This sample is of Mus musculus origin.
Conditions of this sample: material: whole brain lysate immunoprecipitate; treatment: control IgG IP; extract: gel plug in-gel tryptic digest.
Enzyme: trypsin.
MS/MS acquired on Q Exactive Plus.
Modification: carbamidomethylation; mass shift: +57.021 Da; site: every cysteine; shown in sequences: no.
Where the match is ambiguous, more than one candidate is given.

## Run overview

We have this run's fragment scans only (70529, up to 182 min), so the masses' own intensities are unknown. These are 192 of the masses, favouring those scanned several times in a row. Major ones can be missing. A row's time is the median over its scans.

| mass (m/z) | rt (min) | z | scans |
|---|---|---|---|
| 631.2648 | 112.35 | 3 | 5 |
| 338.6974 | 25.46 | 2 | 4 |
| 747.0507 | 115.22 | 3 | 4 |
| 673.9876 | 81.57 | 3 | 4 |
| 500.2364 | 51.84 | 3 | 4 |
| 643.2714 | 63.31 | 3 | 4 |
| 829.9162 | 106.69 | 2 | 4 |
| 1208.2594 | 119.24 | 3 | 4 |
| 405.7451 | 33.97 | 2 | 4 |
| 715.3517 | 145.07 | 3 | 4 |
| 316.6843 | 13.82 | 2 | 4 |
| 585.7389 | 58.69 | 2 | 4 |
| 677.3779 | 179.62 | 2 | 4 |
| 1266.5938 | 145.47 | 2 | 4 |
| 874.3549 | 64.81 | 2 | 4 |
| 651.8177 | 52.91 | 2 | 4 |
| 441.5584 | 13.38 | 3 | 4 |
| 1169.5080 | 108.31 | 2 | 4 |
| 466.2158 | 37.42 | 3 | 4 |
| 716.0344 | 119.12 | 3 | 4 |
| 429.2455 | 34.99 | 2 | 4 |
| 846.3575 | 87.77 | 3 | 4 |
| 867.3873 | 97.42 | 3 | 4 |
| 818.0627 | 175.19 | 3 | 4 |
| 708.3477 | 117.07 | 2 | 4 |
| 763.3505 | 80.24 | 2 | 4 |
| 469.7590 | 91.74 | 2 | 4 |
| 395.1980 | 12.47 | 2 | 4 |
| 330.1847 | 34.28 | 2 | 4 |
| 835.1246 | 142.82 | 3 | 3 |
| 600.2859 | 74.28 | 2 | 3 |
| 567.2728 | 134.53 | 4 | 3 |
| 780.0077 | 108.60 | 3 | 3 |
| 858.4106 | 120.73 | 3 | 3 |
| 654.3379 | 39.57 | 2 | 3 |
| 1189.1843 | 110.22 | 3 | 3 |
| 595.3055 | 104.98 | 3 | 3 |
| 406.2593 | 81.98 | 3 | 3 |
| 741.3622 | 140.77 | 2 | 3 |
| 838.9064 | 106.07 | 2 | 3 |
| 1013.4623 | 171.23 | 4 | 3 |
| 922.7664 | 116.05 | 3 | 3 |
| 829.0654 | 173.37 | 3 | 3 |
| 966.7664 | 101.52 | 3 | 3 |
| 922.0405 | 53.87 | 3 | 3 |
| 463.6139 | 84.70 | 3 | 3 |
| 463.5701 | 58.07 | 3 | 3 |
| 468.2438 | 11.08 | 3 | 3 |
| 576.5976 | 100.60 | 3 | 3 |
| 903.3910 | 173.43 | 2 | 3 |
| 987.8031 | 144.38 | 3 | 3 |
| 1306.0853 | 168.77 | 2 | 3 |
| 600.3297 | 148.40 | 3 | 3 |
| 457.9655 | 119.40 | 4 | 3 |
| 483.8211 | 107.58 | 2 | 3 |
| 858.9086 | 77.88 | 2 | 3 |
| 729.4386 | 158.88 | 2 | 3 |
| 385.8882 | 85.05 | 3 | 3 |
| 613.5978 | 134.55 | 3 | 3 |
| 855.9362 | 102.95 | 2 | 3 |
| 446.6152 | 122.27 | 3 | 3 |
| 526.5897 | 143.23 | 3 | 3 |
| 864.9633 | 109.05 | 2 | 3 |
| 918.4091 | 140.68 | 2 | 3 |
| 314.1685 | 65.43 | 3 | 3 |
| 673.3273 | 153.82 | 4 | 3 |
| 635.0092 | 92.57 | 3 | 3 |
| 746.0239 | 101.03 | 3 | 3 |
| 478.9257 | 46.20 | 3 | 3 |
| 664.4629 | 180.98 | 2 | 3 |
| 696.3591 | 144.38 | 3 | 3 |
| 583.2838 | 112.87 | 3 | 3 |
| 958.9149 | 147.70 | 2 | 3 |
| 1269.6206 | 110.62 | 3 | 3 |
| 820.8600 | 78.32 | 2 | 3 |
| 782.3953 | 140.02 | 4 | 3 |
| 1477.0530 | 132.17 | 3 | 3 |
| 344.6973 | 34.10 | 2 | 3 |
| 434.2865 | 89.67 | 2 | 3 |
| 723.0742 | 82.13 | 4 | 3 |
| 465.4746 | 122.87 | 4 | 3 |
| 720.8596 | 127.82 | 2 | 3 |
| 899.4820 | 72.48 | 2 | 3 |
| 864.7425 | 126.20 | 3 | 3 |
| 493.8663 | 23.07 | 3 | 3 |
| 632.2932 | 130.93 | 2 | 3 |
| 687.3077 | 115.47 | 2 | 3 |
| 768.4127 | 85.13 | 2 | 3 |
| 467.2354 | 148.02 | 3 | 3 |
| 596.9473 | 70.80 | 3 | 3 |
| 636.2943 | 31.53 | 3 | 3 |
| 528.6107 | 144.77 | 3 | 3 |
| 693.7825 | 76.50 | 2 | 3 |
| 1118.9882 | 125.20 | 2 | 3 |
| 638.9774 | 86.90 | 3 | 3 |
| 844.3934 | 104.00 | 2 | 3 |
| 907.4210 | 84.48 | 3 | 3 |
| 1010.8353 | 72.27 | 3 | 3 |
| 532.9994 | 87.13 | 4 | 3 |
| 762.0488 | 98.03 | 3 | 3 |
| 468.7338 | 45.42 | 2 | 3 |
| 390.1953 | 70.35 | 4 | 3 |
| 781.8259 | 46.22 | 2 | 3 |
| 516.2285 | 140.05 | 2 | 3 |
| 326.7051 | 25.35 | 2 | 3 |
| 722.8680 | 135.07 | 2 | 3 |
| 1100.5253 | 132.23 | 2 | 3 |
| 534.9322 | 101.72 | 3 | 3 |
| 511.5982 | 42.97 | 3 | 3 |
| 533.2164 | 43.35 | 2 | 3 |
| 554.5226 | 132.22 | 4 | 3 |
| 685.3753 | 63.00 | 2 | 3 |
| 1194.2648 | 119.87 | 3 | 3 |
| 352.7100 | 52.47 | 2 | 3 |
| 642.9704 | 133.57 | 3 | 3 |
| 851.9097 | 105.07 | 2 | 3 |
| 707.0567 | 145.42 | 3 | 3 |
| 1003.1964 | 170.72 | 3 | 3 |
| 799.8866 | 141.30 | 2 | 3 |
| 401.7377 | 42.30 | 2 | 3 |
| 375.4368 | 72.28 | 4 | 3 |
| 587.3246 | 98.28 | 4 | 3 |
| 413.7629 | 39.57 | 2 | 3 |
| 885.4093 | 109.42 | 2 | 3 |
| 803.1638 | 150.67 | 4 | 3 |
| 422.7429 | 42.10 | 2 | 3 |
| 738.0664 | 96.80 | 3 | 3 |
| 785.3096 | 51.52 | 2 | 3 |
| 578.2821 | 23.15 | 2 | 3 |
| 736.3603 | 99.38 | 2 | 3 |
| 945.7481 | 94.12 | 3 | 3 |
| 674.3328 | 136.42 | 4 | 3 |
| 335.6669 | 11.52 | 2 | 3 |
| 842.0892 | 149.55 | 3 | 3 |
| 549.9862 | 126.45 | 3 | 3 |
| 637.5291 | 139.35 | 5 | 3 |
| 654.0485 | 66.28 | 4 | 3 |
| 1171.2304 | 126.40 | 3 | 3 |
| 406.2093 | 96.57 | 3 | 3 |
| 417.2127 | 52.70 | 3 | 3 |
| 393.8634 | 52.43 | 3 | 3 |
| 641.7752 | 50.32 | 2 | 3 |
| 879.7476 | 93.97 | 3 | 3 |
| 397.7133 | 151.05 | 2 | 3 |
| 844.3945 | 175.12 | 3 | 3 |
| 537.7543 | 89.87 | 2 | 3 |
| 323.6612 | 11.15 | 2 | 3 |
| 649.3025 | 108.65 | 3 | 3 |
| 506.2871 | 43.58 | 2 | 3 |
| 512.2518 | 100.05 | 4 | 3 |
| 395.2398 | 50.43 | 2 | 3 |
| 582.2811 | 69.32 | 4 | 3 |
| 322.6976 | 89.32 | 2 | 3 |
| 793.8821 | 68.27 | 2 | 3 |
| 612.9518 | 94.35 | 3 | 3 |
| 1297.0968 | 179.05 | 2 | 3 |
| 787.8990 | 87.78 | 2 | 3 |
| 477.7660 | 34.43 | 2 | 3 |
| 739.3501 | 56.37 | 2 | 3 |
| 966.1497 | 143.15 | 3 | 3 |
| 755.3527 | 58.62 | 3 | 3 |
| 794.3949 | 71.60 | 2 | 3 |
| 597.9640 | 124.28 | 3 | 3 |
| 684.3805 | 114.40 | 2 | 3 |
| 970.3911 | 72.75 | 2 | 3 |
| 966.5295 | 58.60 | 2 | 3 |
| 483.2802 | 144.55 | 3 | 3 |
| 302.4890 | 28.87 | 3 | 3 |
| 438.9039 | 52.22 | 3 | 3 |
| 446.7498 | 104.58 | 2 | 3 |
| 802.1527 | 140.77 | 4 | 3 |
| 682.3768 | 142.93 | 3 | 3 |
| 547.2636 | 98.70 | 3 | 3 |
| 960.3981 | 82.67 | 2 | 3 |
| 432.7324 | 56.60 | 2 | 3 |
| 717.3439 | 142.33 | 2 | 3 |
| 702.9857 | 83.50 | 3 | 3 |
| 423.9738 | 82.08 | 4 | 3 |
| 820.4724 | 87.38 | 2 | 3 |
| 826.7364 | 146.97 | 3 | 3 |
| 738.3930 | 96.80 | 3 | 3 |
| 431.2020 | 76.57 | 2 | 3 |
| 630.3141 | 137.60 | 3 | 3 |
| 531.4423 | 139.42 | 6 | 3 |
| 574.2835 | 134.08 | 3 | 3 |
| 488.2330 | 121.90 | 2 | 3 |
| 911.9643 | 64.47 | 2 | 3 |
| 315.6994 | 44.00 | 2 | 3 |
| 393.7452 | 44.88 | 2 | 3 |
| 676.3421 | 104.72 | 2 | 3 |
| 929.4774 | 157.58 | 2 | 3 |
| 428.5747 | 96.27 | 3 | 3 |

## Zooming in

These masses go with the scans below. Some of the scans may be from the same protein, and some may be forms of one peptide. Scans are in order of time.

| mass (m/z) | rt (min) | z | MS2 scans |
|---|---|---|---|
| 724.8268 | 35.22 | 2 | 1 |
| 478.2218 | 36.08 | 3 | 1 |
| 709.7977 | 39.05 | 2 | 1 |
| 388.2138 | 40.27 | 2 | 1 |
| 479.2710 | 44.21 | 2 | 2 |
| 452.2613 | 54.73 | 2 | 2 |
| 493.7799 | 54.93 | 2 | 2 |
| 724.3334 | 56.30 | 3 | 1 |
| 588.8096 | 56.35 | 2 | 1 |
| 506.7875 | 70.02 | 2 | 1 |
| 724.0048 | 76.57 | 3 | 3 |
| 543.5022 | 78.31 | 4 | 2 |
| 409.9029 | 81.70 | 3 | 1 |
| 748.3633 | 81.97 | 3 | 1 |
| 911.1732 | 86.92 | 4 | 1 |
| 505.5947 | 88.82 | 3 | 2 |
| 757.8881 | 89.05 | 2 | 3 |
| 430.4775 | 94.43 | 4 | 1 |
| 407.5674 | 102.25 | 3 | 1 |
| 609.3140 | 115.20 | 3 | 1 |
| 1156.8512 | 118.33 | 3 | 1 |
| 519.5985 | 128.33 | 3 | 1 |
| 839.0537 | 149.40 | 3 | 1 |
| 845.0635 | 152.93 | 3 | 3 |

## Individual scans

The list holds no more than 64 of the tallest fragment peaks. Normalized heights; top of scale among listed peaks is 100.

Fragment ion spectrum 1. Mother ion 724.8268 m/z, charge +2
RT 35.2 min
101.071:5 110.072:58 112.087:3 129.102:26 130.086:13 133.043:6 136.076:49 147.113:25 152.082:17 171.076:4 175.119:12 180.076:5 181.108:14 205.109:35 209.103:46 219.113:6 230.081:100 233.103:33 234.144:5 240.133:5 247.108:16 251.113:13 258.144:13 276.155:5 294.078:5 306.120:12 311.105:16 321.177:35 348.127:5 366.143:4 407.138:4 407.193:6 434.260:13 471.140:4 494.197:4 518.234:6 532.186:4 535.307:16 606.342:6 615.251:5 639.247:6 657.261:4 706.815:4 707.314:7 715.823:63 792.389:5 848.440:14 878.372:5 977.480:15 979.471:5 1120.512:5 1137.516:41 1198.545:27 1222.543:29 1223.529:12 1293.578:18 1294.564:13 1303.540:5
Fragment ions: 147.113: y1 +K, 276.155: y2 +E, 407.193: y3 +M, 792.389: y6 +KEQ, 1198.545: y9 +DQY, 180.076: b1 +[+42.0106]-H, 251.113: b2 +A, 366.143: b3 +D, 494.197: b4 +Q, 657.261: b5 +Y, 129.102: y1-H2O, 130.086: y1-NH3, 258.144: y2-H2O, 518.234: y4-NH3, 233.103: b2-H2O, 348.127: b3-H2O, 639.247: b5-H2O, 152.082: a1, 715.823: prec-H2O^2, 101.071: imm. Q, 110.072: imm. H, 136.076: imm. Y
Ranked matches:
#1 [+42.0106]-HADQYKEQMEK	0.80
From: Myosin-10 (Myh10, Q61879), if the peptide is right

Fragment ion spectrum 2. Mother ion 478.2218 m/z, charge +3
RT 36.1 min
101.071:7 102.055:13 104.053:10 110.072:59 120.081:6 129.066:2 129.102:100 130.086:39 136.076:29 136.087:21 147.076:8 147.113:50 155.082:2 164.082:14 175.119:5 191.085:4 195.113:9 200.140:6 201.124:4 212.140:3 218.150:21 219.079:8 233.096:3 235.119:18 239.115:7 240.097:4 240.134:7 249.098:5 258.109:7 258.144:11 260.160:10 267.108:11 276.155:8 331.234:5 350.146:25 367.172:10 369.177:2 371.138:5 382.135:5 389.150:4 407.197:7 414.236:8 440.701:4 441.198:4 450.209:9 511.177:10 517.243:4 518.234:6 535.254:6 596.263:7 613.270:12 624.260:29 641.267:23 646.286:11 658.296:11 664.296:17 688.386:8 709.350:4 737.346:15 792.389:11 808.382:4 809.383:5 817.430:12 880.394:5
Fragment ions: 147.113: y1 +K, 276.155: y2 +E, 407.197: y3 +M, 535.254: y4 +Q, 664.296: y5 +E, 792.389: y6 +K, 164.082: b1 +[+26.0157]-H, 235.119: b2 +A, 350.146: b3 +D, 641.267: b5 +QY, 129.102: y1-H2O, 130.086: y1-NH3, 258.144: y2-H2O, 517.243: y4-H2O, 646.286: y5-H2O, 880.394: b7-H2O, 440.701: b7-H2O^2, 441.198: b7-NH3^2, 136.087: a1, 613.270: a5, 240.097: EQ-H2O internal, 258.109: EQ internal, 371.138: EQM-H2O internal, 389.150: EQM internal, 101.071: imm. Q, 102.055: imm. E, 104.053: imm. M, 110.072: imm. H, 136.076: imm. Y
Ranked matches:
#1 [+26.0157]-HADQYKEQMEK	0.85
From: Myosin-10 (Myh10, Q61879)

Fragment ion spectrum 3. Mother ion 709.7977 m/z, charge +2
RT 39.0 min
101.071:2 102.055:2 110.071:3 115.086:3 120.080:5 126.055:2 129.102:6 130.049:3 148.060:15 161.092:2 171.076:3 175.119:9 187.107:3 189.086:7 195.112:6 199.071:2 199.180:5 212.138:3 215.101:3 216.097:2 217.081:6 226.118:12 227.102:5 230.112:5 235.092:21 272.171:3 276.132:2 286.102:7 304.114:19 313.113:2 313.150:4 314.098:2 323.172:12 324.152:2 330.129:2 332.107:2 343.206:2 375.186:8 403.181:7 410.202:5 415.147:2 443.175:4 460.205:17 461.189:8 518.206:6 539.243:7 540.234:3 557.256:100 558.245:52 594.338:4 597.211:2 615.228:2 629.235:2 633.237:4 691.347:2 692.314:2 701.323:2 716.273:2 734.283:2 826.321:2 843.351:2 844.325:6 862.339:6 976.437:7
Fragment ions: 148.060: y1 +E, 235.092: y2 +S, 460.205: y4 +PQ, 557.256: y5 +P, 189.086: b2 +TS, 304.114: b3 +D, 403.181: b4 +V, 518.206: b5 +N[+0.9840], 633.237: b6 +D, 734.283: b7 +T, 862.339: b8 +Q, 130.049: y1-H2O, 217.081: y2-H2O, 443.175: y4-NH3, 539.243: y5-H2O, 540.234: y5-NH3, 171.076: b2-H2O, 286.102: b3-H2O, 615.228: b6-H2O, 716.273: b7-H2O, 844.325: b8-H2O, 161.092: a2, 375.186: a4, 187.107: DV-CO internal, 195.112: PP internal, 215.101: DV internal, 216.097: QS internal, 226.118: QP internal, 230.112: TQ internal, 313.150: PQS internal, 314.098: N[+0.9840]DT-H2O internal, 323.172: QPP internal, 330.129: DVN[+0.9840] internal, 332.107: N[+0.9840]DT internal, 410.202: PPQS internal, 101.071: imm. Q, 102.055: imm. E
Ranked matches:
#1 TSDVN[+0.9840]DTQPPQSE	0.99
From: Myosin-10 (Myh10, Q61879)

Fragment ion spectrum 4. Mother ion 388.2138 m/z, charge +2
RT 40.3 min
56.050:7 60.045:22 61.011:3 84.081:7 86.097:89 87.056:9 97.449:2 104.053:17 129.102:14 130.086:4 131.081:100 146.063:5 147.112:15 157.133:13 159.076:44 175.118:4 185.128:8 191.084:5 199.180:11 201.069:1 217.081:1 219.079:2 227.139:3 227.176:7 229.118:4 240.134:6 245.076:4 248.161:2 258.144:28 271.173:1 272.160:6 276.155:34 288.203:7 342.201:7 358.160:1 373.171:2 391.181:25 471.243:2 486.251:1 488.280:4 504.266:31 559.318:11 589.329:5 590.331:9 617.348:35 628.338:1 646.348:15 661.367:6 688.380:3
Fragment ions: 147.112: y1 +K, 276.155: y2 +E, 391.181: y3 +D, 504.266: y4 +L, 617.348: y5 +L, 688.380: y6 +A, 159.076: b2 +SA, 272.160: b3 +L, 129.102: y1-H2O, 130.086: y1-NH3, 258.144: y2-H2O, 373.171: y3-H2O, 486.251: y4-H2O, 60.045: a1, 131.081: a2, 157.133: AL-CO internal, 185.128: AL internal, 199.180: LL-CO internal, 217.081: DE-CO internal, 227.176: LL internal, 229.118: LD internal, 245.076: DE internal, 342.201: LLD internal, 358.160: LDE internal, 471.243: LLDE internal, 84.081: imm. K-NH3, 86.097: imm. L/I
Ranked matches:
#1 SALLDEK	0.99
From: Myosin-10 (Myh10, Q61879)

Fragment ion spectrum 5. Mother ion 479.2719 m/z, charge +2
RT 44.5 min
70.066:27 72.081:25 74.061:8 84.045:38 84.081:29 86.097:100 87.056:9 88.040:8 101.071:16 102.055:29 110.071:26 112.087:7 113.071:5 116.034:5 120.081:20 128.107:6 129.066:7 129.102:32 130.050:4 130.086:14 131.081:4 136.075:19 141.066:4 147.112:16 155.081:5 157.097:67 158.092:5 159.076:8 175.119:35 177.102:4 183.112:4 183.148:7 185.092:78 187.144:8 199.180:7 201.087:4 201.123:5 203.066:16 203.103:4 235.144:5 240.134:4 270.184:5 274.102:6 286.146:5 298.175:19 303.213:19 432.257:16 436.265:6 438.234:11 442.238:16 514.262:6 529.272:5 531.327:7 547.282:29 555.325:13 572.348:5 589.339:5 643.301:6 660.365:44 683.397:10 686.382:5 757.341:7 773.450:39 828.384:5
Fragment ions: 175.119: y1 +R, 303.213: y2 +K, 432.257: y3 +E, 547.282: y4 +D, 660.365: y5 +L, 773.450: y6 +L, 185.092: b2 +[+26.0157]-SA, 298.175: b3 +L, 158.092: y1-NH3, 529.272: y4-H2O, 157.097: a2, 270.184: a3, 84.045: imm. E-H2O, 84.081: imm. K-NH3, 86.097: imm. L/I, 88.040: imm. D, 102.055: imm. E, 112.087: imm. R-NH3
Ranked matches:
#1 [+26.0157]-SALLDEKR	0.80
From: Myosin-10 (Myh10, Q61879), if the peptide is right

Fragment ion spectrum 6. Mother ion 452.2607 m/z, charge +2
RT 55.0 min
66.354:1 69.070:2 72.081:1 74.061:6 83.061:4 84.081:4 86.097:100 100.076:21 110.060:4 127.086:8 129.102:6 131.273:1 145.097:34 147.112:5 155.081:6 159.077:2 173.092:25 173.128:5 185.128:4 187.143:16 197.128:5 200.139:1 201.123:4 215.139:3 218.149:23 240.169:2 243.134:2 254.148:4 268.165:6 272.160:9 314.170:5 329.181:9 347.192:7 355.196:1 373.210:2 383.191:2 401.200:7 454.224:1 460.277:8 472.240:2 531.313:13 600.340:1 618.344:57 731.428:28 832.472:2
Fragment ions: 147.112: y1 +K, 218.149: y2 +A, 347.192: y3 +E, 460.277: y4 +L, 531.313: y5 +A, 618.344: y6 +S, 731.428: y7 +I, 832.472: y8 +T, 173.092: b2 +AT, 373.210: b4 +IS, 129.102: y1-H2O, 200.139: y2-H2O, 201.123: y2-NH3, 329.181: y3-H2O, 600.340: y6-H2O, 155.081: b2-H2O, 268.165: b3-H2O, 355.196: b4-H2O, 145.097: a2, 159.077: SA internal, 185.128: AL internal, 187.143: TI-CO internal, 197.128: TI-H2O internal, 215.139: TI internal, 243.134: LE internal, 254.148: ISA-H2O internal, 272.160: ISA internal, 314.170: ALE internal, 401.200: SALE internal, 74.061: imm. T, 84.081: imm. K-NH3, 86.097: imm. L/I
Ranked matches:
#1 ATISALEAK	0.99
From: Myosin-10 (Myh10, Q61879)

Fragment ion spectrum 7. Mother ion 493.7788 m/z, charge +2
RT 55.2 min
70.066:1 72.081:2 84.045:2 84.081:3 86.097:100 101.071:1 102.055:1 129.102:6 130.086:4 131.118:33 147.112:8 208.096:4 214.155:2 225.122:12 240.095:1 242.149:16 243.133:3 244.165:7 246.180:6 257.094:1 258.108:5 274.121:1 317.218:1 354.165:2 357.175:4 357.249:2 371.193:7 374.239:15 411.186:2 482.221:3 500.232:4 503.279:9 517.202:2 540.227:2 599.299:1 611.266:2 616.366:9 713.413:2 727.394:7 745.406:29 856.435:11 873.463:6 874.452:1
Fragment ions: 147.112: y1 +K, 246.180: y2 +V, 317.218: y3 +A, 374.239: y4 +G, 503.279: y5 +E, 616.366: y6 +L, 745.406: y7 +E, 873.463: y8 +Q, 242.149: b2 +LQ, 371.193: b3 +E, 129.102: y1-H2O, 130.086: y1-NH3, 727.394: y7-H2O, 856.435: y8-NH3, 225.122: b2-NH3, 354.165: b3-NH3, 214.155: a2, 240.095: QE-H2O internal, 243.133: EL internal, 258.108: QE internal, 357.175: EGAV internal, 500.232: QELE internal, 72.081: imm. V, 84.045: imm. E-H2O, 84.081: imm. K-NH3, 86.097: imm. L/I, 101.071: imm. Q, 102.055: imm. E
Ranked matches:
#1 LQELEGAVK	0.99
From: Myosin-10 (Myh10, Q61879)

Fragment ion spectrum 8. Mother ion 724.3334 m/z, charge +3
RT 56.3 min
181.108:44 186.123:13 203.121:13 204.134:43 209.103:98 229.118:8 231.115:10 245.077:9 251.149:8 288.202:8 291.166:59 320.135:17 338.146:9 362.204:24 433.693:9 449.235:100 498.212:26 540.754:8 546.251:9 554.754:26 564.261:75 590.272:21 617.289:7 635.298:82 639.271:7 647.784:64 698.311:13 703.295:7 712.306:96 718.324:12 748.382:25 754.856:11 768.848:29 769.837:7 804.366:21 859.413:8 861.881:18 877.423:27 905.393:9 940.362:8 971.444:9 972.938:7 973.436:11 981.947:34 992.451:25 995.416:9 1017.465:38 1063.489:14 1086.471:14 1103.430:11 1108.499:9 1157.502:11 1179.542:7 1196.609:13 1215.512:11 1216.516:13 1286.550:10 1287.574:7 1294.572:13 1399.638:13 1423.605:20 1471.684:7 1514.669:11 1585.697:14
Fragment ions: 204.134: y2 +GK, 291.166: y3 +S, 362.204: y4 +A, 449.235: y5 +S, 564.261: y6 +N[+0.9840], 635.298: y7 +A, 748.382: y8 +I, 877.423: y9 +E, 992.451: y10 +D, 1063.489: y11 +A, 981.947: y18^2, 1017.465: y19^2 +A, 209.103: b2 +HA, 338.146: b3 +E, 433.693: b7^2, 995.416: b8 +E, 498.212: b8^2, 1108.499: b9 +L, 554.754: b9^2, 1179.542: b10 +A, 590.272: b10^2, 1294.572: b11 +D, 647.784: b11^2, 1423.605: b12 +E, 712.306: b12^2, 768.848: b13^2 +I, 804.366: b14^2 +A, 861.881: b15^2 +N[+0.9840], 905.393: b16^2 +S, 186.123: y2-H2O, 546.251: y6-H2O, 617.289: y7-H2O, 859.413: y9-H2O, 972.938: y18-H2O^2, 973.436: y18-NH3^2, 320.135: b3-H2O, 639.271: b11-NH3^2, 703.295: b12-H2O^2, 181.108: a2, 718.324: prec-H2O^3, 245.077: DE internal
Ranked matches:
#1 HAEQERDELADEIAN[+0.9840]SASGK	0.99
From: Myosin-10 (Myh10, Q61879)

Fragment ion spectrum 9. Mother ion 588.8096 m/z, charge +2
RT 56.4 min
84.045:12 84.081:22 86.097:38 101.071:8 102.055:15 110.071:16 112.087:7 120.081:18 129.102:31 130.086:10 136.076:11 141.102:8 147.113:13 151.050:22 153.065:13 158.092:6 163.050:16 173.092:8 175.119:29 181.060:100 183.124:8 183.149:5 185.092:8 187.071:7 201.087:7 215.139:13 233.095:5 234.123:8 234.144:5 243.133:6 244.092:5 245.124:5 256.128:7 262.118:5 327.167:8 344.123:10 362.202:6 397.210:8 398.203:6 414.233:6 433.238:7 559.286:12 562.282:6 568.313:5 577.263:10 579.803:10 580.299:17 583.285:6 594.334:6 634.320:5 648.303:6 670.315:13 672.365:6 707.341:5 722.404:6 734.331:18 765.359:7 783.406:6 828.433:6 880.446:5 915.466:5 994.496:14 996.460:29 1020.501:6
Fragment ions: 175.119: y1 +R, 583.285: y5, 670.315: y6 +S, 783.406: y7 +I, 880.446: y8 +P, 994.496: y10 +GG, 183.124: b1 +[+26.0157]-R, 594.334: b6, 828.433: b8 +FS, 915.466: b9 +S, 158.092: y1-NH3, 245.124: y2-NH3, 362.202: b7-H2O^2, 579.803: prec-H2O^2, 580.299: prec-NH3^2, 86.097: imm. L/I, 112.087: imm. R-NH3, 120.081: imm. F
Ranked matches:
#1 [+26.0157]-RGGPISFSSSR	0.85
From: Myosin-10 (Myh10, Q61879)

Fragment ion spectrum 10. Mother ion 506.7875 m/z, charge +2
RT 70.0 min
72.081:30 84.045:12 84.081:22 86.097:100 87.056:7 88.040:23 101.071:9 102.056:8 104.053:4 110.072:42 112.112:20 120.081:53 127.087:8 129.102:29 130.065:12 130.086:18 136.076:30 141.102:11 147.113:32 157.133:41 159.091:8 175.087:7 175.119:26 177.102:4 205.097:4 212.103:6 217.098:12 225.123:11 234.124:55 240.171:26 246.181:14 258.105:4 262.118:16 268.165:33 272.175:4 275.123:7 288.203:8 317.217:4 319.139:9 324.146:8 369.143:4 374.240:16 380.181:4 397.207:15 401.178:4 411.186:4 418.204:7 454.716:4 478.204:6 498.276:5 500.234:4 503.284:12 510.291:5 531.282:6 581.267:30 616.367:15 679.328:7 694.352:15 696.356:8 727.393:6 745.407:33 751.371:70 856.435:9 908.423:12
Compared with scan 7, the neutral mass is about 26.02 Da heavier. Shared peaks include scan 7's y1, y2, y3, y4, y5, y6 and y7. Shifted by that mass: scan 7's b2 to 268.165, b3 to 397.207.
Fragment ions: 147.113: y1 +K, 246.181: y2 +V, 317.217: y3 +A, 374.240: y4 +G, 503.284: y5 +E, 616.367: y6 +L, 745.407: y7 +E, 268.165: b2 +[+26.0157]-LQ, 397.207: b3 +E, 510.291: b4 +L, 696.356: b6 +EG, 129.102: y1-H2O, 130.086: y1-NH3, 727.393: y7-H2O, 856.435: y8-NH3, 380.181: b3-NH3, 679.328: b6-NH3, 112.112: a1, 240.171: a2, 498.276: prec-NH3^2, 500.234: QELE internal, 72.081: imm. V, 84.045: imm. E-H2O, 84.081: imm. K-NH3, 86.097: imm. L/I, 101.071: imm. Q, 102.056: imm. E
Ranked matches:
#1 [+26.0157]-LQELEGAVK	0.90
From: Myosin-10 (Myh10, Q61879)

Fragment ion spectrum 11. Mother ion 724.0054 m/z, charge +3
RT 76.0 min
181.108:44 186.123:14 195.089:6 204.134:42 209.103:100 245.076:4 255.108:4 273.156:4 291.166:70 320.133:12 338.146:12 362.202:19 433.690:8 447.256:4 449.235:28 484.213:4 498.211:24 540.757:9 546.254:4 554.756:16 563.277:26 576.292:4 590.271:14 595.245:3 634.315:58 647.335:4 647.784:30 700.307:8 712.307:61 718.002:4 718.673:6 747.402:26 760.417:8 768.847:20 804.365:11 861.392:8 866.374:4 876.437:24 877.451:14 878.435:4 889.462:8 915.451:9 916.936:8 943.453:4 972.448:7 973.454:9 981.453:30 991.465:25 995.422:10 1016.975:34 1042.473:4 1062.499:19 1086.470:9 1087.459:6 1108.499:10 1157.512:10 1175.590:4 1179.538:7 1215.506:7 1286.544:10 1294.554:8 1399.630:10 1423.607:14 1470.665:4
Relative to scan 8, the neutral mass is about 0.98 Da lighter. The peaks in common include that scan's b12, b12^2, b13^2, b14^2, y2, y3, y4 and y5. Moved by the same mass, divided by the ion's charge: scan 8's b15^2 to 861.392, y6 to 563.277, y7 to 634.315, y8 to 747.402, y9 to 876.437.
Fragment ions: 204.134: y2 +GK, 291.166: y3 +S, 362.202: y4 +A, 449.235: y5 +S, 563.277: y6 +N, 634.315: y7 +A, 747.402: y8 +I, 876.437: y9 +E, 991.465: y10 +D, 1062.499: y11 +A, 1175.590: y12 +L, 916.936: y17^2, 981.453: y18^2 +E, 1016.975: y19^2 +A, 209.103: b2 +HA, 338.146: b3 +E, 595.245: b5 +QE, 866.374: b7 +RD, 433.690: b7^2, 995.422: b8 +E, 498.211: b8^2, 1108.499: b9 +L, 554.756: b9^2, 1179.538: b10 +A, 590.271: b10^2, 1294.554: b11 +D, 647.784: b11^2, 1423.607: b12 +E, 712.307: b12^2, 768.847: b13^2 +I, 804.365: b14^2 +A, 861.392: b15^2 +N, 186.123: y2-H2O, 273.156: y3-H2O, 546.254: y6-NH3, 973.454: y10-H2O, 972.448: y18-H2O^2, 320.133: b3-H2O, 181.108: a2, 718.002: prec-H2O^3, 245.076: DE internal
Ranked matches:
#1 HAEQERDELADEIANSASGK	0.99
From: Myosin-10 (Myh10, Q61879)

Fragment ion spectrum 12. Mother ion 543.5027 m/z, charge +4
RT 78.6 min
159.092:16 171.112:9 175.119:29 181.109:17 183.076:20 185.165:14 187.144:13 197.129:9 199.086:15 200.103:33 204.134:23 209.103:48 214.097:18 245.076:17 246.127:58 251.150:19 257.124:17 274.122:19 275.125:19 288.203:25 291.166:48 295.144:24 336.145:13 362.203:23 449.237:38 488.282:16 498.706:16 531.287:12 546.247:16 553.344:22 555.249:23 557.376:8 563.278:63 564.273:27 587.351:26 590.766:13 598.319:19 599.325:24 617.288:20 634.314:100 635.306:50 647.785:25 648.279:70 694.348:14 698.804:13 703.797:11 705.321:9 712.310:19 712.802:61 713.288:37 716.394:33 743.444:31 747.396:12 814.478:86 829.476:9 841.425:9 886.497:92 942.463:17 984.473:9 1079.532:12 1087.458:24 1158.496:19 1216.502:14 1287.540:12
The same neutral mass as scan 8, at another charge, but 22 min later. A modification may sit on another residue here, which would move the fragments between the two sites. Shared peaks include scan 8's b2, y2, y3, y4 and y5.
Fragment ions: 204.134: y2 +GK, 291.166: y3 +S, 362.203: y4 +A, 449.237: y5 +S, 563.278: y6 +N, 634.314: y7 +A, 747.396: y8 +I, 209.103: b2 +HA, 498.706: b8^2, 555.249: b9^2 +L, 590.766: b10^2 +A, 648.279: b11^2 +D, 712.802: b12^2 +E, 546.247: y6-NH3, 617.288: y7-NH3, 703.797: b12-H2O^2, 181.109: a2
Ranked matches:
#1 HAEQ[+0.9840]ERDELADEIANSASGK	0.90
From: Myosin-10 (Myh10, Q61879)

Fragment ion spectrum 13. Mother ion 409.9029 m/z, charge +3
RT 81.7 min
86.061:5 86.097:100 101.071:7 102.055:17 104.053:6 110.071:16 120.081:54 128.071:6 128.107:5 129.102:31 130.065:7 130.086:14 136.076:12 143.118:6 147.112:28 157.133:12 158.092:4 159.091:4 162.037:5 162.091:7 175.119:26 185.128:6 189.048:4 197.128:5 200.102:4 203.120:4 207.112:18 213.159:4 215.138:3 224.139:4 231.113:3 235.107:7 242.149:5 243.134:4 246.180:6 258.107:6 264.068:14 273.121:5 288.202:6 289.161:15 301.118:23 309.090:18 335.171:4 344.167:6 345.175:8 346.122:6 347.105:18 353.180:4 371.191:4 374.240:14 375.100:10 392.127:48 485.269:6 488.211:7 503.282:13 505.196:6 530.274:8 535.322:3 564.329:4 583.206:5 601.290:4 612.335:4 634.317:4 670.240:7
Compared with scan 7, the neutral mass is about 241.14 Da heavier. Shared peaks include scan 7's y1, y2, y4 and y5. Moved by the same mass: that scan's b3 to 612.335 (b5 here).
Fragment ions: 147.112: y1 +K, 246.180: y2 +V, 374.240: y4 +GA, 503.282: y5 +E, 242.149: b2 +[+42.0106]-AK, 612.335: b5 +LQE, 129.102: y1-H2O, 130.086: y1-NH3, 485.269: y5-H2O, 224.139: b2-H2O, 86.061: a1, 258.107: EGA internal, 353.180: LQE-H2O internal, 371.191: LQE internal, 86.097: imm. L/I, 101.071: imm. Q, 102.055: imm. E
Ranked matches:
#1 [+42.0106]-AKLQELEGAVK	0.75
#2 AK[+42.0106]LQELEGAVK	0.10
From: Myosin-10 (Myh10, Q61879)

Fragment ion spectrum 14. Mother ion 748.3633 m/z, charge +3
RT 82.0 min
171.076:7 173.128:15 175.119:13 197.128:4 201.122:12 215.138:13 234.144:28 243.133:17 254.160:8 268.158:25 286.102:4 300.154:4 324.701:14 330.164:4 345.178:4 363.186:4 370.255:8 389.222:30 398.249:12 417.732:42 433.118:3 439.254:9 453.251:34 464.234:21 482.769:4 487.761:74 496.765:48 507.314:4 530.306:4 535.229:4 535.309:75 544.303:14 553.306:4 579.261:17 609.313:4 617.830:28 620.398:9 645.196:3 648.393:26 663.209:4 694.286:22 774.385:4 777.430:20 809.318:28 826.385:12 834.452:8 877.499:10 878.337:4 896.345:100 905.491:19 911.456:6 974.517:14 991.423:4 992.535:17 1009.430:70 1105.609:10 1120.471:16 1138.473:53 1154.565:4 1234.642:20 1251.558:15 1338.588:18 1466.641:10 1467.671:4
Fragment ions: 234.144: y2 +SK, 363.186: y3 +E, 464.234: y4 +T, 579.261: y5 +D, 694.286: y6 +D, 809.318: y7 +D, 896.345: y8 +S, 1009.430: y9 +L, 1138.473: y10 +E, 1251.558: y11 +L, 1338.588: y12 +S, 1466.641: y14 +GA, 398.249: b3 +RQL, 535.309: b4 +H, 268.158: b4^2, 648.393: b5 +I, 324.701: b5^2, 777.430: b6 +E, 389.222: b6^2, 834.452: b7 +G, 417.732: b7^2, 905.491: b8 +A, 453.251: b8^2, 992.535: b9 +S, 496.765: b9^2, 1105.609: b10 +L, 553.306: b10^2, 1234.642: b11 +E, 617.830: b11^2, 345.178: y3-H2O, 878.337: y8-H2O, 991.423: y9-H2O, 1120.471: y10-H2O, 974.517: b9-H2O, 487.761: b9-H2O^2, 544.303: b10-H2O^2, 609.313: b11-NH3^2, 370.255: a3, 507.314: a4, 620.398: a5, 877.499: a8, 173.128: SL-CO internal, 201.122: SL internal, 215.138: IE-CO internal, 243.133: IE internal, 300.154: IEG internal, 330.164: SLE internal, 433.118: SDDD internal
Ranked matches:
#1 RQLHIEGASLELSDDDTESK	0.99
From: Myosin-10 (Myh10, Q61879)

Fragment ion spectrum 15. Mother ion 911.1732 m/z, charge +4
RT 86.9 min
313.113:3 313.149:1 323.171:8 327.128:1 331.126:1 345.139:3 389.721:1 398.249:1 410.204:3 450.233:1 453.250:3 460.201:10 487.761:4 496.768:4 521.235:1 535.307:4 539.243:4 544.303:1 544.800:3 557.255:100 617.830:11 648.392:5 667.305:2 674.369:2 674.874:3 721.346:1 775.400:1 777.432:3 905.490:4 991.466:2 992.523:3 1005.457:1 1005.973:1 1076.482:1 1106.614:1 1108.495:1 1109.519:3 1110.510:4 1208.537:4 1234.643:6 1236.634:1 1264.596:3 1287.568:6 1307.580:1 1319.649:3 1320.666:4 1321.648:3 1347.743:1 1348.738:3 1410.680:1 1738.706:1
Against scan 14, this peptide measures about 1398.60 Da heavier. The peaks in common include that scan's b5, b6, b8, b8^2, b9, b9^2, b11 and b11^2.
Fragment ions: 460.201: y4, 557.255: y5 +P, 398.249: b3 +RQL, 535.307: b4 +H, 648.392: b5 +I, 777.432: b6 +E, 905.490: b8 +GA, 453.250: b8^2, 992.523: b9 +S, 496.768: b9^2, 1234.643: b11 +LE, 617.830: b11^2, 1347.743: b12 +L, 674.369: b12^2, 775.400: b14^2 +SD, 1005.457: b18^2, 1264.596: b23^2, 345.139: y3-H2O, 539.243: y5-H2O, 667.305: y6-H2O, 487.761: b9-H2O^2, 544.303: b10-H2O^2, 544.800: b10-NH3^2, 313.113: NDT-H2O internal, 313.149: PQS internal, 323.171: QPP internal, 331.126: NDT internal, 410.204: PPQS internal
Ranked matches:
#1 RQLHIEGASLELSDDDTESKTSDVNDTQPPQSE	0.90
From: Myosin-10 (Myh10, Q61879)

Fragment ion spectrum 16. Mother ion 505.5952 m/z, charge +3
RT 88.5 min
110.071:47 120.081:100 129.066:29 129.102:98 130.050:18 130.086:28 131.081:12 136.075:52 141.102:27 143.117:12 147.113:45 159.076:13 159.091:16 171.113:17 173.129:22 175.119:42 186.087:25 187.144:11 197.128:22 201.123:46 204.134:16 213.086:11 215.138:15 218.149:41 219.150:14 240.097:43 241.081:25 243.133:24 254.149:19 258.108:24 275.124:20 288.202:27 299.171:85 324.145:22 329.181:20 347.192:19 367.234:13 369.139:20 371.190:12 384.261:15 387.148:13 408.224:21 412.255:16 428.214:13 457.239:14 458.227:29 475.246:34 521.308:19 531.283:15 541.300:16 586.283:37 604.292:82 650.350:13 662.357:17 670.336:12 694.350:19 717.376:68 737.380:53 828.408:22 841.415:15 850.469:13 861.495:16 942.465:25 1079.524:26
Fragment ions: 147.113: y1 +K, 218.149: y2 +A, 347.192: y3 +E, 475.246: y4 +Q, 604.292: y5 +E, 717.376: y6 +L, 171.113: b2 +IG, 299.171: b3 +Q, 412.255: b4 +L, 541.300: b5 +E, 670.336: b6 +E, 129.102: y1-H2O, 130.086: y1-NH3, 201.123: y2-NH3, 329.181: y3-H2O, 457.239: y4-H2O, 458.227: y4-NH3, 586.283: y5-H2O, 828.408: y7-NH3, 143.117: a2, 384.261: a4, 369.139: EEQ-H2O internal, 371.190: QLE internal, 387.148: EEQ internal, 428.214: GQLE internal
Ranked matches:
#1 IGQLEEQLEQEAK	0.99
From: Myosin-10 (Myh10, Q61879)

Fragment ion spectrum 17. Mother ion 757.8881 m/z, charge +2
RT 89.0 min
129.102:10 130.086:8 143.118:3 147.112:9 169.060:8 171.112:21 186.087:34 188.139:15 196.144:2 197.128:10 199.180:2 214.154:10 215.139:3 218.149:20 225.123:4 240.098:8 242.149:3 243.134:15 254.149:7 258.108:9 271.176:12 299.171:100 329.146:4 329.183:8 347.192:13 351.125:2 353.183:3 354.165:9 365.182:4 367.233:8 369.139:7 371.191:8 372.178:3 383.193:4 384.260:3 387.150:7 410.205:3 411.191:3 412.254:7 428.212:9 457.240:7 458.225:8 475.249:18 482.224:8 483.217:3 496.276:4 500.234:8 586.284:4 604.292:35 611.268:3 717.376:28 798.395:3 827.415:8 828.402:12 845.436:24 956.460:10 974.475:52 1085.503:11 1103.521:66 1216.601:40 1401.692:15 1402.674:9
Same neutral mass as scan 16, in a different charge state. Recurring here: scan 16's b3, b4, y1, y2, y3, y4, y5 and y6.
Fragment ions: 147.112: y1 +K, 218.149: y2 +A, 347.192: y3 +E, 475.249: y4 +Q, 604.292: y5 +E, 717.376: y6 +L, 845.436: y7 +Q, 974.475: y8 +E, 1103.521: y9 +E, 1216.601: y10 +L, 1401.692: y12 +GQ, 171.112: b2 +IG, 299.171: b3 +Q, 412.254: b4 +L, 798.395: b7 +EEQ, 129.102: y1-H2O, 130.086: y1-NH3, 329.183: y3-H2O, 457.240: y4-H2O, 458.225: y4-NH3, 586.284: y5-H2O, 828.402: y7-NH3, 956.460: y8-H2O, 1085.503: y9-H2O, 143.118: a2, 271.176: a3, 384.260: a4, 186.087: GQ internal, 214.154: QL-CO internal, 215.139: LE-CO internal, 225.123: LE-H2O internal, 240.098: EQ-H2O internal, 242.149: QL internal, 243.134: LE internal, 258.108: EQ internal, 329.146: QEA internal, 353.183: QLE-H2O internal, 354.165: LEE-H2O internal, 369.139: EEQ-H2O internal, 371.191: QLE internal, 372.178: LEE internal, 387.150: EEQ internal, 428.212: GQLE internal, 500.234: QLEE internal
Ranked matches:
#1 IGQLEEQLEQEAK	0.99
From: Myosin-10 (Myh10, Q61879)

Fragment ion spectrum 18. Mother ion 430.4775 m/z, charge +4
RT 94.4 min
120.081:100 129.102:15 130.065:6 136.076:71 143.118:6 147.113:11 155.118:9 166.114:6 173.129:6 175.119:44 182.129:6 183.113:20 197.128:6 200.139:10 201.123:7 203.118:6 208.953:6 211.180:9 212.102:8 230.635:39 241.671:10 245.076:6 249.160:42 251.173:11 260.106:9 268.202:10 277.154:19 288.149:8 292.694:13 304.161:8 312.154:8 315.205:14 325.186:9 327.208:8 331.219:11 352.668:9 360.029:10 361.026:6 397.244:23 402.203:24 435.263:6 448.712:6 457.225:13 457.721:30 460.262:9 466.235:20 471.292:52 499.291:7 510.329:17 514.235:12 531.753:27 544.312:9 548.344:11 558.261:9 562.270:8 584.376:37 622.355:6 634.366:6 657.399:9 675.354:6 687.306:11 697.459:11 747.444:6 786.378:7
Fragment ions: 175.119: y1 +R, 331.219: y2 +R, 166.114: y2^2, 460.262: y3 +E, 230.635: y3^2, 288.149: y4^2 +D, 352.668: y5^2 +E, 402.203: y6^2 +V, 466.235: y7^2 +Q, 531.753: y8^2 +M, 268.202: b2 +[+26.0157]-LK, 397.244: b3 +E, 510.329: b4 +I, 657.399: b5 +F, 558.261: y4-NH3, 687.306: y5-NH3, 786.378: y6-NH3, 457.225: y7-H2O^2, 457.721: y7-NH3^2, 251.173: b2-NH3, 245.076: ED internal, 260.106: MQ internal, 120.081: imm. F
Ranked matches:
#1 [+26.0157]-LKEIFMQVEDERR	0.85
From: Myosin-10 (Myh10, Q61879)

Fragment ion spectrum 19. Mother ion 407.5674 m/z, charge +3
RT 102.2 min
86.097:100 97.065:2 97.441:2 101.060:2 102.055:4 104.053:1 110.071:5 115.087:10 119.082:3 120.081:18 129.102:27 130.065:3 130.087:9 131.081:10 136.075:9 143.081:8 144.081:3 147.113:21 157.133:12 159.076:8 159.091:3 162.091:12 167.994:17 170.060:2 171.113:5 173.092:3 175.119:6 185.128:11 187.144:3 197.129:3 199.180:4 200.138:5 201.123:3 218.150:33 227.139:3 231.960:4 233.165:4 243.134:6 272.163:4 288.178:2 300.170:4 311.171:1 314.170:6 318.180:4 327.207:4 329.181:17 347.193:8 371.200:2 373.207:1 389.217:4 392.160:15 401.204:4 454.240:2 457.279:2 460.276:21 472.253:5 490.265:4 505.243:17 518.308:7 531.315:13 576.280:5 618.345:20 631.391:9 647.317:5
Relative to scan 6, the neutral mass is about 317.17 Da heavier. The peaks in common include scan 6's y1, y2, y3, y4, y5 and y6. Moved by the same mass: scan 6's b2 to 490.265 (b4 here).
Fragment ions: 147.113: y1 +K, 218.150: y2 +A, 347.193: y3 +E, 460.276: y4 +L, 531.315: y5 +A, 618.345: y6 +S, 318.180: b2 +[+42.0106]-FK, 389.217: b3 +A, 490.265: b4 +T, 129.102: y1-H2O, 130.087: y1-NH3, 200.138: y2-H2O, 201.123: y2-NH3, 329.181: y3-H2O, 300.170: b2-H2O, 472.253: b4-H2O, 162.091: a1, 131.081: SA-CO internal, 157.133: AL-CO internal, 159.076: SA internal, 173.092: AT internal, 185.128: AL internal, 243.134: LE internal, 272.163: ISA internal, 314.170: ALE internal, 373.207: ATIS internal, 401.204: SALE internal, 86.097: imm. L/I, 102.055: imm. E, 120.081: imm. F
Ranked matches:
#1 [+42.0106]-FKATISALEAK	0.85
From: Myosin-10 (Myh10, Q61879)

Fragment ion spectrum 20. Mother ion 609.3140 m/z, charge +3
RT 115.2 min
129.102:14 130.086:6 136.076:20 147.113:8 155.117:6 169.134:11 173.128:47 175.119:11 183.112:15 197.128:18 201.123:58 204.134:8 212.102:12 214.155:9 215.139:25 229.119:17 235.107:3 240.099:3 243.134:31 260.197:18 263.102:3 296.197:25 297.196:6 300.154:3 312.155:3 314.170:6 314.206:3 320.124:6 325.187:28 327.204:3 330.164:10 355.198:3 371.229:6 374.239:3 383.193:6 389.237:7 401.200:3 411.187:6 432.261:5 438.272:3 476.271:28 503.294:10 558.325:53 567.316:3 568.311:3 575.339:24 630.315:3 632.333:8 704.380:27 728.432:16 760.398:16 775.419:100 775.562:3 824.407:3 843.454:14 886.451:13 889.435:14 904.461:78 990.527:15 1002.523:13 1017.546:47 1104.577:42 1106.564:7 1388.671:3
Fragment ions: 175.119: y1 +R, 432.261: y3 +KE, 503.294: y4 +A, 632.333: y5 +E, 760.398: y6 +Q, 889.435: y7 +E, 1002.523: y8 +L, 630.315: y10^2 +EQ, 1388.671: y11 +E, 197.128: b2 +[+26.0157]-IG, 325.187: b3 +Q, 438.272: b4 +L, 567.316: b5 +E, 824.407: b7 +EQ, 169.134: a2, 297.196: a3
Ranked matches:
#1 [+26.0157]-IGQLEEQLEQEAKER	0.85
From: Myosin-10 (Myh10, Q61879)

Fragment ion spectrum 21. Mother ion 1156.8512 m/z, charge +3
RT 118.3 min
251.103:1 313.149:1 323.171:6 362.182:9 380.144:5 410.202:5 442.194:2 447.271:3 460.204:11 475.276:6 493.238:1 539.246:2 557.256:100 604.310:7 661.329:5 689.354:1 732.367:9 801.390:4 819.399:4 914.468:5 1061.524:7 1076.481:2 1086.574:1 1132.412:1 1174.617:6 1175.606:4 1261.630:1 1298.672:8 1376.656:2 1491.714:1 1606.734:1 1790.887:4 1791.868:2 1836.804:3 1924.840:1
Relative to scan 15, this peptide measures about 173.13 Da lighter. Recurring here: scan 15's y4 and y5. Moved by the same mass, divided by the ion's charge: scan 15's b4 to 362.182 (b3 here), b6 to 604.310 (b5 here), b8 to 732.367 (b7 here), b9 to 819.399 (b8 here), b9^2 to 410.202 (b8^2 here).
Fragment ions: 460.204: y4, 557.256: y5 +P, 362.182: b3 +[-17.0265]-QLH, 604.310: b5 +IE, 661.329: b6 +G, 732.367: b7 +A, 819.399: b8 +S, 410.202: b8^2, 1061.524: b10 +LE, 1174.617: b11 +L, 1261.630: b12 +S, 1376.656: b13 +D, 1491.714: b14 +D, 1606.734: b15 +D, 1836.804: b17 +TE, 442.194: y4-H2O, 539.246: y5-H2O, 801.390: b8-H2O, 914.468: b9-H2O, 313.149: PQS internal, 323.171: QPP internal
Ranked matches:
#1 [-17.0265]-QLHIEGASLELSDDDTESKTSDVNDTQPPQSE	0.90
From: Myosin-10 (Myh10, Q61879)

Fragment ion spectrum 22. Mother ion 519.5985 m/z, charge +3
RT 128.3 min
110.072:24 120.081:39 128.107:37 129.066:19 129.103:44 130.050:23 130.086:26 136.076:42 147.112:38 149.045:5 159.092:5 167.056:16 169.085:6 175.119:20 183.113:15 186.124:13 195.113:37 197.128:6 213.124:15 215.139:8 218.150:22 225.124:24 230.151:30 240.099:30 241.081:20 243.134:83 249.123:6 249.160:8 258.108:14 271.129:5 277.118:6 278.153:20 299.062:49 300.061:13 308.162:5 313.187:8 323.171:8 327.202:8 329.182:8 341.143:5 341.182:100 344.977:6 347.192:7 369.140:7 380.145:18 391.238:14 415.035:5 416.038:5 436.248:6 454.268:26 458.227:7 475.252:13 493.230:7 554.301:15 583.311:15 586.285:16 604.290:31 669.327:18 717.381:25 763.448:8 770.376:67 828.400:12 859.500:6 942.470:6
Against scan 16, the neutral mass is about 42.01 Da heavier. The peaks in common include scan 16's y1, y2, y3, y4, y5 and y6. Shifted by that mass: that scan's b2 to 213.124, b3 to 341.182, b4 to 454.268, b5 to 583.311.
Fragment ions: 147.112: y1 +K, 218.150: y2 +A, 347.192: y3 +E, 475.252: y4 +Q, 604.290: y5 +E, 717.381: y6 +L, 213.124: b2 +[+42.0106]-IG, 341.182: b3 +Q, 454.268: b4 +L, 583.311: b5 +E, 129.103: y1-H2O, 130.086: y1-NH3, 329.182: y3-H2O, 458.227: y4-NH3, 586.285: y5-H2O, 828.400: y7-NH3, 195.113: b2-H2O, 323.171: b3-H2O, 128.107: a1, 313.187: a3
Ranked matches:
#1 [+42.0106]-IGQLEEQLEQEAK	0.85
From: Myosin-10 (Myh10, Q61879)

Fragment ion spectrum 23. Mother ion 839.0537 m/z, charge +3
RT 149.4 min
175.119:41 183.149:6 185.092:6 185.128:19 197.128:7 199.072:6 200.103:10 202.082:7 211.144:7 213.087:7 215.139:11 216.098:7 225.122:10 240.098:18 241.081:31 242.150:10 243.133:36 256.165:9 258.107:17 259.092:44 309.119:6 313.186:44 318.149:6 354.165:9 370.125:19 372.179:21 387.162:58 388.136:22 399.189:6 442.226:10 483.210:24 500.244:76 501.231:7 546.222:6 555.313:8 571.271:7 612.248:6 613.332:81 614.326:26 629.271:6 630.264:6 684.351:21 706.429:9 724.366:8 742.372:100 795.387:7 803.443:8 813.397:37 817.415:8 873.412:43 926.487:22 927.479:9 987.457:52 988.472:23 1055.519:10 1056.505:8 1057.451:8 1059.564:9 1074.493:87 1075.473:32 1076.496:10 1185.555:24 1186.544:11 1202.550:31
Fragment ions: 175.119: y1 +R, 387.162: y3 +N[-17.0265]D, 500.244: y4 +L, 613.332: y5 +L, 742.372: y6 +E, 873.412: y7 +M, 987.457: y8 +N, 1074.493: y9 +S, 1202.550: y10 +Q, 185.128: b2 +IA, 313.186: b3 +Q, 555.313: b5 +LE, 684.351: b6 +E, 813.397: b7 +E, 926.487: b8 +L, 1055.519: b9 +E, 724.366: y6-H2O, 1057.451: y9-NH3, 795.387: b7-H2O, 200.103: AQ internal, 202.082: SN internal, 215.139: LE-CO internal, 216.098: QS internal, 225.122: LE-H2O internal, 240.098: EQ-H2O internal, 241.081: EE-H2O internal, 242.150: QL internal, 243.133: LE internal, 258.107: EQ internal, 259.092: EE internal, 354.165: LEE-H2O internal, 370.125: EEE-H2O internal, 372.179: LEE internal, 388.136: EEE internal, 442.226: AQLE internal
Ranked matches:
#1 IAQLEEELEEEQSNMELLN[-17.0265]DR	0.75
From: Myosin-10 (Myh10, Q61879), if the peptide is right

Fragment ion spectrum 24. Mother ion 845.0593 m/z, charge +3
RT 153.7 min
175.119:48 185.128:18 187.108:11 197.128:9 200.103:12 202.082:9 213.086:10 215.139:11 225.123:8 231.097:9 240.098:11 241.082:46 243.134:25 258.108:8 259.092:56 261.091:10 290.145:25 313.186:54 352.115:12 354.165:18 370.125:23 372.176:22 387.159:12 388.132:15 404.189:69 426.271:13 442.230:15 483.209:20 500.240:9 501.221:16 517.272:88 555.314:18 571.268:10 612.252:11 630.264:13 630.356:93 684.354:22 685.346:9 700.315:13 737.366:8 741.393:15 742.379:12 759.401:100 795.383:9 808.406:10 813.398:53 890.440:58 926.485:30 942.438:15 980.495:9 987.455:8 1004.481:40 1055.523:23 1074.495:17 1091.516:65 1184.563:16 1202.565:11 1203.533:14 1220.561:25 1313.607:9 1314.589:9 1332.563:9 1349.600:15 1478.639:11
Fragment ions: 175.119: y1 +R, 290.145: y2 +D, 404.189: y3 +N, 517.272: y4 +L, 630.356: y5 +L, 759.401: y6 +E, 890.440: y7 +M, 1004.481: y8 +N, 1091.516: y9 +S, 1220.561: y10 +Q[+0.9840], 1349.600: y11 +E, 1478.639: y12 +E, 185.128: b2 +IA, 313.186: b3 +Q, 426.271: b4 +L, 555.314: b5 +E, 684.354: b6 +E, 813.398: b7 +E, 926.485: b8 +L, 1055.523: b9 +E, 1184.563: b10 +E, 1313.607: b11 +E, 387.159: y3-NH3, 741.393: y6-H2O, 742.379: y6-NH3, 987.455: y8-NH3, 1074.495: y9-NH3, 1203.533: y10-NH3, 1332.563: y11-NH3, 795.383: b7-H2O, 200.103: AQ internal, 202.082: SN internal, 215.139: LE-CO internal, 225.123: LE-H2O internal, 231.097: EE-CO internal, 241.082: EE-H2O internal, 243.134: LE internal, 259.092: EE internal, 261.091: ME internal, 354.165: LEE-H2O internal, 370.125: EEE-H2O internal, 372.176: LEE internal, 388.132: EEE internal, 442.230: AQLE internal, 501.221: LEEE internal
Ranked matches:
#1 IAQLEEELEEEQ[+0.9840]SNMELLNDR	0.99
From: Myosin-10 (Myh10, Q61879)

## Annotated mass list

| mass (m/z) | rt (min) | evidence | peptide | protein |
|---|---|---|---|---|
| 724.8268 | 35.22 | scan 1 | [+42.0106]-HADQYKEQMEK (uncertain) | Myh10, if the peptide is right |
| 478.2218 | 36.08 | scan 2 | [+26.0157]-HADQYKEQMEK | Myh10 |
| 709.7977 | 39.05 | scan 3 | TSDVN[+0.9840]DTQPPQSE | Myh10 |
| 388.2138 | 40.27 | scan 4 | SALLDEK | Myh10 |
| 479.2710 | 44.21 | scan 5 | [+26.0157]-SALLDEKR (uncertain) | Myh10, if the peptide is right |
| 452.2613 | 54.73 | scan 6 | ATISALEAK | Myh10 |
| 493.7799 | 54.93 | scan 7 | LQELEGAVK | Myh10 |
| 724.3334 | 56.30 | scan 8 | HAEQERDELADEIAN[+0.9840]SASGK | Myh10 |
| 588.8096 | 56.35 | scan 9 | [+26.0157]-RGGPISFSSSR | Myh10 |
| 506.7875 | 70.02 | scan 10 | [+26.0157]-LQELEGAVK | Myh10 |
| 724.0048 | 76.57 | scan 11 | HAEQERDELADEIANSASGK | Myh10 |
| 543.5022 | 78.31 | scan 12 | HAEQ[+0.9840]ERDELADEIANSASGK | Myh10 |
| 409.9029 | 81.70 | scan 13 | [+42.0106]-AKLQELEGAVK (site uncertain) | Myh10 |
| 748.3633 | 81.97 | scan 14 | RQLHIEGASLELSDDDTESK | Myh10 |
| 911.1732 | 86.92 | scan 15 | RQLHIEGASLELSDDDTESKTSDVNDTQPPQSE | Myh10 |
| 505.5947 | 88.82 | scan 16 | IGQLEEQLEQEAK | Myh10 |
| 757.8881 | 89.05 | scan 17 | IGQLEEQLEQEAK | Myh10 |
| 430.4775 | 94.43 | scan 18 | [+26.0157]-LKEIFMQVEDERR | Myh10 |
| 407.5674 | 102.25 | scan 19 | [+42.0106]-FKATISALEAK | Myh10 |
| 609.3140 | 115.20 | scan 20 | [+26.0157]-IGQLEEQLEQEAKER | Myh10 |
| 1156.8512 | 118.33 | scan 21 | [-17.0265]-QLHIEGASLELSDDDTESKTSDVNDTQPPQSE | Myh10 |
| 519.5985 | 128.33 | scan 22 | [+42.0106]-IGQLEEQLEQEAK | Myh10 |
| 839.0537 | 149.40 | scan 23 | IAQLEEELEEEQSNMELLN[-17.0265]DR (uncertain) | Myh10, if the peptide is right |
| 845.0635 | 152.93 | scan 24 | IAQLEEELEEEQ[+0.9840]SNMELLNDR | Myh10 |

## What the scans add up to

- Scans 2, 3, 4, 6, 7, 8, 9, 10, 11, 12, 13, 14, 15, 16, 17, 18, 19, 20, 21, 22 and 24: 16 peptides of Myosin-10 (Myh10, Q61879). These scans cover residues 1705-1731, 1738-1758, 1799-1809, 1812-1837, 1851-1874, 1930-1940 and 1944-1976 of its 1976 residues. Scans 1, 5 and 23 may belong here too.